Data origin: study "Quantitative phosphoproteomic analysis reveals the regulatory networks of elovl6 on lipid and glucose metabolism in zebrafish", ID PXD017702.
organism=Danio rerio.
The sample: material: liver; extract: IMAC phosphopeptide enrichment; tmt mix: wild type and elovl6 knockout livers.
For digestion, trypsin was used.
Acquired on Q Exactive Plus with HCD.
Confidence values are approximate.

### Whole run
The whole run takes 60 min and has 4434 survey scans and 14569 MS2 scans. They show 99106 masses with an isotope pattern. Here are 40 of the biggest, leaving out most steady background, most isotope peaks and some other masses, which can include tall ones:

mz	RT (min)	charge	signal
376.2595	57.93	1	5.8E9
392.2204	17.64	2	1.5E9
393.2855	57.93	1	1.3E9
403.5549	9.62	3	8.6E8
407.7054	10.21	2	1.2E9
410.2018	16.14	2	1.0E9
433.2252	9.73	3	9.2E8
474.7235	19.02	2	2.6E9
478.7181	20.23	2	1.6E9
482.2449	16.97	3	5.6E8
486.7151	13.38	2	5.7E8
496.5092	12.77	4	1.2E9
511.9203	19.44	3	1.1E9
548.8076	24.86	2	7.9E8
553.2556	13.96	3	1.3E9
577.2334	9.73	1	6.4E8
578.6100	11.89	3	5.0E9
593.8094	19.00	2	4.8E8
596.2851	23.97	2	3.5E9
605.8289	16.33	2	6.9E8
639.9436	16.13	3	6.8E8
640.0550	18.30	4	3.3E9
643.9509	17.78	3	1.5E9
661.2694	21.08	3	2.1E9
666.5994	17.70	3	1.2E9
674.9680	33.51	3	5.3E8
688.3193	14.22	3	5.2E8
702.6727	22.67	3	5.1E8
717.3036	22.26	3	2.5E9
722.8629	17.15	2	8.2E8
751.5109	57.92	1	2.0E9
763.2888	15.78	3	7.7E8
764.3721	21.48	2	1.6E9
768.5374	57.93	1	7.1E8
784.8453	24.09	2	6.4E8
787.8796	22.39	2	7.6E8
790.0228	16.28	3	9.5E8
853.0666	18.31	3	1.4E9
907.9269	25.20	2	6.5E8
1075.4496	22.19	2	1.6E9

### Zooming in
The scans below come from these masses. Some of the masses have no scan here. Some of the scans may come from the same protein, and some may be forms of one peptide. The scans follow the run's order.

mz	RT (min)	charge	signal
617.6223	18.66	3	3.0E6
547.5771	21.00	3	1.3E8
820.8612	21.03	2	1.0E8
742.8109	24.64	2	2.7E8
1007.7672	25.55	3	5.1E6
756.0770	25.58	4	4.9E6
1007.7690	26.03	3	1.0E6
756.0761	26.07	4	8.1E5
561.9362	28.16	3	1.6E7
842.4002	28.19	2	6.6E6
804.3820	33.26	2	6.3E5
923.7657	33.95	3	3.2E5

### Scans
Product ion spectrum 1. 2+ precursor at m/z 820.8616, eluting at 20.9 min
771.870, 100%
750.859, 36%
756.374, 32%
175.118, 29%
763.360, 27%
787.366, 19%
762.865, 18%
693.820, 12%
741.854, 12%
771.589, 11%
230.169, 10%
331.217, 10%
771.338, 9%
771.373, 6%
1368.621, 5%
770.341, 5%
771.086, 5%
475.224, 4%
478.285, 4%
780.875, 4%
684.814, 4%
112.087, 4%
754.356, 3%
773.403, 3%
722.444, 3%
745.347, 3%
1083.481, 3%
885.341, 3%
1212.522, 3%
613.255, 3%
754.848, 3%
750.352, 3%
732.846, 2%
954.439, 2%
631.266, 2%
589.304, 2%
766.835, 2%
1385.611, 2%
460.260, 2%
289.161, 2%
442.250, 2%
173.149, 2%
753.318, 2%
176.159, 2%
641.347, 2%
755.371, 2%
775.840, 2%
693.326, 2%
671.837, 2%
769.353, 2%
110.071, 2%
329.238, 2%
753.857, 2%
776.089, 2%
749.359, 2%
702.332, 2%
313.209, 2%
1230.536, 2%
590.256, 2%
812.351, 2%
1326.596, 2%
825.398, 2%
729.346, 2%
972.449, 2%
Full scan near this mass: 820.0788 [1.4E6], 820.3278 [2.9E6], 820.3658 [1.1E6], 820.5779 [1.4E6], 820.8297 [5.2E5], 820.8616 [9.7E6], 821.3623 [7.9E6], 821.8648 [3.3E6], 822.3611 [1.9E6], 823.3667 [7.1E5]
Fragment ions:
* 175.12 = y1 +R
* 460.26 = y3 +ER
* 589.30 = y4 +E
* 885.34 = y6 +S[+79.9663]E
* 331.22 = b1 +[+229.1629]-T
* 478.29 = b2 +F
* 641.35 = b3 +Y
* 756.37 = b4 +D
* 313.21 = y2-H2O
* 442.25 = y3-H2O
* 787.37 = y6-H3PO4
* 825.40 = b5-H3PO4
* 954.44 = b6-H3PO4
* 1083.48 = b7-H3PO4
* 1212.52 = b8-H3PO4
* 1368.62 = b9-H3PO4
* 684.81 = b9-H3PO4++
* 771.87 = precursor-H3PO4++
* 812.35 = precursor-NH3++
* 112.09 = imm(R-NH3)
* 230.17 = intact tag
Putative peptide: [+229.1629]-TFYDS[+79.9663]EEERR (confidence 99%)
Source protein: AP-3 complex subunit beta-1 isoform X1 (ap3b1a, A0AC58ICB1)

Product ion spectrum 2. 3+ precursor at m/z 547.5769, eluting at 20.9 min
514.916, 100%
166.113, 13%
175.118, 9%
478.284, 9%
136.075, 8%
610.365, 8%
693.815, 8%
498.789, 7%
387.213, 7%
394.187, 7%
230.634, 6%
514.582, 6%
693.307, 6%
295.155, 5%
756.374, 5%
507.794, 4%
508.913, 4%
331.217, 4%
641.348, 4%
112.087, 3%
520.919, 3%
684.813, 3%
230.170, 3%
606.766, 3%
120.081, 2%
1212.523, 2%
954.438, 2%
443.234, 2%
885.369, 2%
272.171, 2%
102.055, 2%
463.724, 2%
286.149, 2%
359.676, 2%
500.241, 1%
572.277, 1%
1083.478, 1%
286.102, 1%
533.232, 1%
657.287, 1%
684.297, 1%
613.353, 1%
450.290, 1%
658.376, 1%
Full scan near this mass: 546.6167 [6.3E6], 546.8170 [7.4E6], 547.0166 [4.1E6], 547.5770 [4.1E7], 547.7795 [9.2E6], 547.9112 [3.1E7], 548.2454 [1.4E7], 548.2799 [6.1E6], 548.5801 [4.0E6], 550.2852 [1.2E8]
Same neutral mass as scan 1, in a different charge state and at about the same time. Shared peaks include scan 1's b1, b2, b3, b4 and y1.
Fragment ions:
* 175.12 = y1 +R
* 166.11 = y2++ +R
* 230.63 = y3++ +E
* 295.16 = y4++ +E
* 359.68 = y5++ +E
* 331.22 = b1 +[+229.1629]-T
* 478.28 = b2 +F
* 641.35 = b3 +Y
* 756.37 = b4 +D
* 443.23 = y3-NH3
* 572.28 = y4-NH3
* 286.15 = y4-H2O++
* 394.19 = y6-H3PO4++
* 533.23 = y8-H3PO4++
* 606.77 = y9-H3PO4++
* 954.44 = b6-H3PO4
* 1083.48 = b7-H3PO4
* 1212.52 = b8-H3PO4
* 684.81 = b9-H3PO4++
* 450.29 = a2
* 613.35 = a3
* 514.92 = precursor-H3PO4+++
* 102.06 = imm(E)
* 112.09 = imm(R-NH3)
* 120.08 = imm(F)
* 136.08 = imm(Y)
* 230.17 = intact tag
Putative peptide: [+229.1629]-TFYDS[+79.9663]EEERR (confidence 99%)
Source protein: AP-3 complex subunit beta-1 isoform X1 (ap3b1a, A0AC58ICB1)

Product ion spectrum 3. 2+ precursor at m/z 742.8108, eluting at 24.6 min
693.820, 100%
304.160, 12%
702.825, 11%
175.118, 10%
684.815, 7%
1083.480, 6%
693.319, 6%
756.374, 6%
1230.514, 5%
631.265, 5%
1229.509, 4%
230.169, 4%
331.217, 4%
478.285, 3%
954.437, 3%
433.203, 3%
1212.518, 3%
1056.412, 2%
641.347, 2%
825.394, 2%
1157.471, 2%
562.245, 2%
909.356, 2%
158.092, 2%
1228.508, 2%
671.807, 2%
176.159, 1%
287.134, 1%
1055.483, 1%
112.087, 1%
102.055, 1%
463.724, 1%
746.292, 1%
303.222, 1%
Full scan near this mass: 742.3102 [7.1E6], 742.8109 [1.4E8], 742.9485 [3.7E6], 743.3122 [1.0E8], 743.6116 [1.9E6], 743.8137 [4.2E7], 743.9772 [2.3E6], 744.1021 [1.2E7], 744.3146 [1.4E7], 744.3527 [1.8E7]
Relative to scan 1, this peptide measures about 156.10 Da lighter. Recurring here: that scan's b1, b2, b3, b4 and y1. Moved by the same mass: scan 1's y3 to 304.16 (y2 here), y4 to 433.20 (y3 here).
Fragment ions:
* 175.12 = y1 +R
* 304.16 = y2 +E
* 433.20 = y3 +E
* 562.25 = y4 +E
* 331.22 = b1 +[+229.1629]-T
* 478.29 = b2 +F
* 641.35 = b3 +Y
* 756.37 = b4 +D
* 158.09 = y1-NH3
* 287.13 = y2-NH3
* 631.27 = y5-H3PO4
* 746.29 = y6-H3PO4
* 909.36 = y7-H3PO4
* 825.39 = b5-H3PO4
* 954.44 = b6-H3PO4
* 1083.48 = b7-H3PO4
* 1212.52 = b8-H3PO4
* 303.22 = a1
* 693.82 = precursor-H3PO4++
* 102.06 = imm(E)
* 112.09 = imm(R-NH3)
* 230.17 = intact tag
Putative peptide: [+229.1629]-TFYDS[+79.9663]EEER (confidence 99%)
Source protein: AP-3 complex subunit beta-1 isoform X1 (ap3b1a, A0AC58ICB1)

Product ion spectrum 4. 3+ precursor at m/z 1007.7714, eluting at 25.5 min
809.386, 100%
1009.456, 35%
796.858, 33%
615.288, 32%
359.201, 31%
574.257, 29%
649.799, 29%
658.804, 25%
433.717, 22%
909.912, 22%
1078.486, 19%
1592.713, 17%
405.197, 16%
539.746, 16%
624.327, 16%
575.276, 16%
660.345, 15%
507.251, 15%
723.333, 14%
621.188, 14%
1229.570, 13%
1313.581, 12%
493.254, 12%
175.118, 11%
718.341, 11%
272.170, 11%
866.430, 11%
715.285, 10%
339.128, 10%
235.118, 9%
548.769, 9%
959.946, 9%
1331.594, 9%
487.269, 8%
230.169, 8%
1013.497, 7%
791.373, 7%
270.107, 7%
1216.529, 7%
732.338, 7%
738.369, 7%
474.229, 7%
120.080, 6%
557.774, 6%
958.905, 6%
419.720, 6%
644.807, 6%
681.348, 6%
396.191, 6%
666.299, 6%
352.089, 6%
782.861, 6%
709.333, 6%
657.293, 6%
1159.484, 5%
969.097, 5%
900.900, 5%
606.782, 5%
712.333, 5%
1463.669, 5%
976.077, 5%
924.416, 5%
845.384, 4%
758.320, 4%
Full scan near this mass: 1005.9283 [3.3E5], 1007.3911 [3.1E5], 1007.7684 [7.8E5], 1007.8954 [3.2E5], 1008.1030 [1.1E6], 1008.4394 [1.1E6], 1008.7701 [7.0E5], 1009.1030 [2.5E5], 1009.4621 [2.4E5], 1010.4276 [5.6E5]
Fragment ions:
* 175.12 = y1 +R
* 272.17 = y2 +P
* 359.20 = y3 +S
* 474.23 = y4 +D
* 575.28 = y5 +T
* 712.33 = y6 +H
* 809.39 = y7 +P
* 405.20 = y7++
* 924.42 = y8 +D
* 1078.49 = y10 +PG
* 539.75 = y10++
* 715.29 = y13++ +PSS[+79.9663]
* 487.27 = b2 +[+229.1629]-EQ
* 624.33 = b3 +H
* 681.35 = b4 +G
* 738.37 = b5 +G
* 866.43 = b6 +Q
* 433.72 = b6++
* 1013.50 = b7 +F
* 507.25 = b7++
* 557.77 = b8++ +T
* 1229.57 = b9 +D
* 615.29 = b9++
* 658.80 = b10++ +S
* 1463.67 = b11 +F
* 732.34 = b11++
* 1592.71 = b12 +E
* 796.86 = b12++
* 845.38 = b13++ +P
* 791.37 = y7-H2O
* 396.19 = y7-H2O++
* 574.26 = y11-H3PO4++
* 1331.59 = y13-H3PO4
* 666.30 = y13-H3PO4++
* 548.77 = b8-H2O++
* 649.80 = b10-H2O++
* 723.33 = b11-H2O++
* 235.12 = internal-PH
* 270.11 = internal-PGD
* 352.09 = internal-PSS[+79.9663]
* 621.19 = internal-PSS[+79.9663]PGD
* 120.08 = imm(F)
* 230.17 = intact tag
Putative peptide: [+229.1629]-EQHGGQFTDSFEPSS[+79.9663]PGDPHTDSPR (confidence 98%)
Source protein: Coiled-coil domain-containing protein 32 (ccdc32, X1WGV5)

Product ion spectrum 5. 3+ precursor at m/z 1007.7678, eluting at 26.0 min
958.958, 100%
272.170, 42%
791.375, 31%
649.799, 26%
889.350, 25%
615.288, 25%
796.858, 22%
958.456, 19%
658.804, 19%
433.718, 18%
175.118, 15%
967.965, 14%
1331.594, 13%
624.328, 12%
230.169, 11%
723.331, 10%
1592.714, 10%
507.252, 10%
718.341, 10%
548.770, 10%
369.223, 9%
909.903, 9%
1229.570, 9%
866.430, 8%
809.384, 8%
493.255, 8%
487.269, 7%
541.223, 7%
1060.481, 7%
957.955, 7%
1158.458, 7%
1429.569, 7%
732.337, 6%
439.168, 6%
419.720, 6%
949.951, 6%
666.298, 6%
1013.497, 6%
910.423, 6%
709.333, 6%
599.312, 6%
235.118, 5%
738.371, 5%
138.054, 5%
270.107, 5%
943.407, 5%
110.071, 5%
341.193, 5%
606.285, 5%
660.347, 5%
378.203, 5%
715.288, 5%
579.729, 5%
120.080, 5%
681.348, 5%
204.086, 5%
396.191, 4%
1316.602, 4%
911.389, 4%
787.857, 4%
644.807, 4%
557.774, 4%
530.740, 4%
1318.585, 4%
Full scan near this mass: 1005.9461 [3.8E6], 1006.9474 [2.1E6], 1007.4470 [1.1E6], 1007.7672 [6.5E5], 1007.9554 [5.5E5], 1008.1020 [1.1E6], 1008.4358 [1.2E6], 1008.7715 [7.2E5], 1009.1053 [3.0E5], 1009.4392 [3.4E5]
The same precursor as scan 4. A modification may sit on another residue here, which would move the fragments between the two sites. The peaks in common include scan 4's b9++, b10++, b11++, b12, b12++, y1, y2 and y13++.
Fragment ions:
* 175.12 = y1 +R
* 272.17 = y2 +P
* 439.17 = y3 +S[+79.9663]
* 889.35 = y7
* 1158.46 = y10 +PGD
* 579.73 = y10++
* 1429.57 = y13 +PSS
* 715.29 = y13++
* 487.27 = b2 +[+229.1629]-EQ
* 624.33 = b3 +H
* 681.35 = b4 +G
* 738.37 = b5 +G
* 866.43 = b6 +Q
* 433.72 = b6++
* 1013.50 = b7 +F
* 507.25 = b7++
* 557.77 = b8++ +T
* 1229.57 = b9 +D
* 615.29 = b9++
* 1316.60 = b10 +S
* 658.80 = b10++
* 732.34 = b11++ +F
* 1592.71 = b12 +E
* 796.86 = b12++
* 341.19 = y3-H3PO4
* 791.38 = y7-H3PO4
* 396.19 = y7-H3PO4++
* 1060.48 = y10-H3PO4
* 530.74 = y10-H3PO4++
* 1331.59 = y13-H3PO4
* 666.30 = y13-H3PO4++
* 548.77 = b8-H2O++
* 606.29 = b9-H2O++
* 649.80 = b10-H2O++
* 723.33 = b11-H2O++
* 787.86 = b12-H2O++
* 235.12 = internal-PH
* 270.11 = internal-PGD
* 541.22 = internal-PSSPGD
* 110.07 = imm(H)
* 120.08 = imm(F)
* 230.17 = intact tag
Putative peptide: [+229.1629]-EQHGGQFTDSFEPSSPGDPHTDS[+79.9663]PR (confidence 99%)
Source protein: Coiled-coil domain-containing protein 32 (ccdc32, X1WGV5)

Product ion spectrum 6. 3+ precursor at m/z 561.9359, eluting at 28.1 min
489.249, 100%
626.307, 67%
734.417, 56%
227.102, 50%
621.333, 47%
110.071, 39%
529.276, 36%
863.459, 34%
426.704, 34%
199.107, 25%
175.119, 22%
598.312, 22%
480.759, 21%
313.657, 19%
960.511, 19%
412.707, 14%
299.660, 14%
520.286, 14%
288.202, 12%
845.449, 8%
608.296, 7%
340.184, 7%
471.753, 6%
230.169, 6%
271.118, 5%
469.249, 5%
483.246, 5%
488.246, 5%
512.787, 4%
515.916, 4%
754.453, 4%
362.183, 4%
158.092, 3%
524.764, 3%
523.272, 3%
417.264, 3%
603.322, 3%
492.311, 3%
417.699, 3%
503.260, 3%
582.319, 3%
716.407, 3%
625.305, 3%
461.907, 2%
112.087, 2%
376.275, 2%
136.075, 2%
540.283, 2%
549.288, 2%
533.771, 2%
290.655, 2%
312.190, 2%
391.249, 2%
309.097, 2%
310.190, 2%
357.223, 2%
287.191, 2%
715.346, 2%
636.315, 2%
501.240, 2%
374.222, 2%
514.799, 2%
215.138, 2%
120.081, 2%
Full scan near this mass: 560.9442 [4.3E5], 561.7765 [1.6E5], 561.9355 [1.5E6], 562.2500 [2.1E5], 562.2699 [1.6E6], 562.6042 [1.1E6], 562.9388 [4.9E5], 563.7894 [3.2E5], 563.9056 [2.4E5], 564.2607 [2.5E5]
Fragment ions:
* 175.12 = y1 +R
* 288.20 = y2 +L
* 287.19 = b1 +[+229.1629]-G
* 374.22 = b2 +S
* 489.25 = b3 +D
* 626.31 = b4 +H
* 313.66 = b4++
* 362.18 = b5++ +P
* 426.70 = b6++ +E
* 483.25 = b7++ +I
* 533.77 = b8++ +T
* 158.09 = y1-NH3
* 357.22 = y3-H3PO4
* 520.29 = y4-H3PO4
* 621.33 = y5-H3PO4
* 734.42 = y6-H3PO4
* 863.46 = y7-H3PO4
* 960.51 = y8-H3PO4
* 480.76 = y8-H3PO4++
* 549.29 = y9-H3PO4++
* 608.30 = b4-H2O
* 417.70 = b6-H2O++
* 524.76 = b8-H2O++
* 598.31 = a4
* 529.28 = precursor-H3PO4+++
* 199.11 = internal-PE-CO
* 215.14 = internal-IT
* 227.10 = internal-PE
* 340.18 = internal-PEI
* 110.07 = imm(H)
* 112.09 = imm(R-NH3)
* 136.08 = imm(Y)
* 230.17 = intact tag
Putative peptide: [+229.1629]-GSDHPEITYS[+79.9663]LR (confidence 98%)
Source protein: Disheveled-associated activator of morphogenesis 1 isoform X1 (daam1a, A0AC58HQS3)

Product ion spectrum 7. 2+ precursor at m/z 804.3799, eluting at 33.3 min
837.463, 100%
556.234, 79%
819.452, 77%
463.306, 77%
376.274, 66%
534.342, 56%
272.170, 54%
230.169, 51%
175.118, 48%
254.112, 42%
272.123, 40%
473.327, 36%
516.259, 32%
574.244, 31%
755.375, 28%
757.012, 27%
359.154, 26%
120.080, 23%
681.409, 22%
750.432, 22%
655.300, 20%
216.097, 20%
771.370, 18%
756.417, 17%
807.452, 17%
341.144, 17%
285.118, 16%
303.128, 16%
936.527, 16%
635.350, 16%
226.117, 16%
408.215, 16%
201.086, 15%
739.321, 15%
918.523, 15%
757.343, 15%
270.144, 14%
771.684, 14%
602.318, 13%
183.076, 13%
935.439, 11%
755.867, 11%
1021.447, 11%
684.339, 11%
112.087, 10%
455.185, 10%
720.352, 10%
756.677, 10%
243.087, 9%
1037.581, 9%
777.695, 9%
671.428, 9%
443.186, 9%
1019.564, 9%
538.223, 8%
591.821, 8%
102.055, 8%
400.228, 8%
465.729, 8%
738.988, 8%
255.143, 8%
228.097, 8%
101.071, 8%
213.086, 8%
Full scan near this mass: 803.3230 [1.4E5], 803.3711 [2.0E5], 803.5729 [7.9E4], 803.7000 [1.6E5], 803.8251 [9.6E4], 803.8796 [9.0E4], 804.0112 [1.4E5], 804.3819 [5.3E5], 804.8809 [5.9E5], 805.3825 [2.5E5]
Fragment ions:
* 376.27 = y1 +K[+229.1629]
* 463.31 = y2 +S
* 534.34 = y3 +A
* 681.41 = y4 +F
* 935.44 = y6 +SS[+79.9663]
* 201.09 = b2 +[+42.0106]-AS
* 272.12 = b3 +A
* 359.15 = b4 +S
* 574.24 = b6 +NT
* 750.43 = y5-H3PO4
* 837.46 = y6-H3PO4
* 936.53 = y7-H3PO4
* 1037.58 = y8-H3PO4
* 183.08 = b2-H2O
* 254.11 = b3-H2O
* 341.14 = b4-H2O
* 455.19 = b5-H2O
* 556.23 = b6-H2O
* 655.30 = b7-H2O
* 216.10 = internal-NT
* 285.12 = internal-SNT-H2O
* 303.13 = internal-SNT
* 120.08 = imm(F)
* 230.17 = intact tag
Putative peptide: [+42.0106]-ASASNTVSS[+79.9663]FASK[+229.1629] (confidence 90%) / [+42.0106]-ASASNTVS[+79.9663]SFASK[+229.1629] (confidence 10%)
These differ only in where the modification sits.
Source protein: Phosphatidylinositol 5-phosphate 4-kinase type-2 alpha (pip4k2aa, B3DJ34)

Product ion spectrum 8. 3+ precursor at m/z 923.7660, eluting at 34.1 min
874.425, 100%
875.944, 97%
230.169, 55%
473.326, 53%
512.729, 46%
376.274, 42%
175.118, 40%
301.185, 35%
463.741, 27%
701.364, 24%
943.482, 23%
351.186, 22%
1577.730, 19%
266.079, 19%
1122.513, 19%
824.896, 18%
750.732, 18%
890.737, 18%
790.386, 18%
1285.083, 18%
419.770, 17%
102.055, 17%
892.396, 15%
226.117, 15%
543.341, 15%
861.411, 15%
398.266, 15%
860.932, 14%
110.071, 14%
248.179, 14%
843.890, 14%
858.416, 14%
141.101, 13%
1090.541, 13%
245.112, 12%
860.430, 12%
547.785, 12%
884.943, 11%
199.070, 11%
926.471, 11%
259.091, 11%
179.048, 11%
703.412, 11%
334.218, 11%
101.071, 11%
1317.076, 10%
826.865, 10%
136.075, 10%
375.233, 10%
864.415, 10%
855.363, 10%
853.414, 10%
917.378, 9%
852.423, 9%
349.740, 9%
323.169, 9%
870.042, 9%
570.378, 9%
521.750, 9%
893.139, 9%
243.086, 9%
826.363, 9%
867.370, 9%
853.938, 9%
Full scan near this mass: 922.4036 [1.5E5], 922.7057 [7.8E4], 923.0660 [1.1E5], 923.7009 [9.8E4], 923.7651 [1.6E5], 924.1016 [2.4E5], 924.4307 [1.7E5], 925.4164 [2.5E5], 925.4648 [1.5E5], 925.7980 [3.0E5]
Fragment ions:
* 175.12 = y1 +R
* 375.23 = y3 +SL
* 943.48 = y8
* 1090.54 = y9 +F
* 1577.73 = y14
* 824.90 = y15++ +A
* 512.73 = b6++
* 864.42 = y16-H2O++
* 701.36 = b4-H3PO4
* 351.19 = b4-H3PO4++
* 926.47 = b6-H3PO4
* 463.74 = b6-H3PO4++
* 547.79 = b8-H3PO4++
* 323.17 = internal-PQP
* 101.07 = imm(Q)
* 102.06 = imm(E)
* 110.07 = imm(H)
* 230.17 = intact tag
Putative peptide: [+229.1629]-HHS[+79.9663]QPQPAPSSTDFPENLDSLR (confidence 90%)
Source protein: Uncharacterized protein isoform X1 (plekha2, A0AC58G5P4)

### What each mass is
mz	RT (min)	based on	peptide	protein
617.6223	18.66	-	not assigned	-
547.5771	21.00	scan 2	[+229.1629]-TFYDS[+79.9663]EEERR	ap3b1a
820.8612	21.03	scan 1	[+229.1629]-TFYDS[+79.9663]EEERR	ap3b1a
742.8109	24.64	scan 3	[+229.1629]-TFYDS[+79.9663]EEER	ap3b1a
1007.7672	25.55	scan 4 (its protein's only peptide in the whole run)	[+229.1629]-EQHGGQFTDSFEPSS[+79.9663]PGDPHTDSPR	ccdc32 (rests on one peptide)
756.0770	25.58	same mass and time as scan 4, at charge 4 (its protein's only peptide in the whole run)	[+229.1629]-EQHGGQFTDSFEPSS[+79.9663]PGDPHTDSPR	ccdc32 (rests on one peptide)
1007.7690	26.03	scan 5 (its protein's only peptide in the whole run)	[+229.1629]-EQHGGQFTDSFEPSSPGDPHTDS[+79.9663]PR	ccdc32 (rests on one peptide)
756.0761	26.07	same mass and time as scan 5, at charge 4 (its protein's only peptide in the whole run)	[+229.1629]-EQHGGQFTDSFEPSSPGDPHTDS[+79.9663]PR	ccdc32 (rests on one peptide)
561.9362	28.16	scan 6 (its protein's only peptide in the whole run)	[+229.1629]-GSDHPEITYS[+79.9663]LR	daam1a (rests on one peptide)
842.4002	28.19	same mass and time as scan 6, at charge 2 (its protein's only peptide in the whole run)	[+229.1629]-GSDHPEITYS[+79.9663]LR	daam1a (rests on one peptide)
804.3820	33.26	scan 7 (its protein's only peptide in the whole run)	[+42.0106]-ASASNTVSS[+79.9663]FASK[+229.1629] (site uncertain)	pip4k2aa (rests on one peptide)
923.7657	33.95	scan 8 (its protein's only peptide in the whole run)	[+229.1629]-HHS[+79.9663]QPQPAPSSTDFPENLDSLR	plekha2 (rests on one peptide)

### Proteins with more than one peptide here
- Scans 1, 2 and 3: 2 peptides of AP-3 complex subunit beta-1 isoform X1 (ap3b1a, A0AC58ICB1). These scans cover residues 286-295 of its 1116 residues.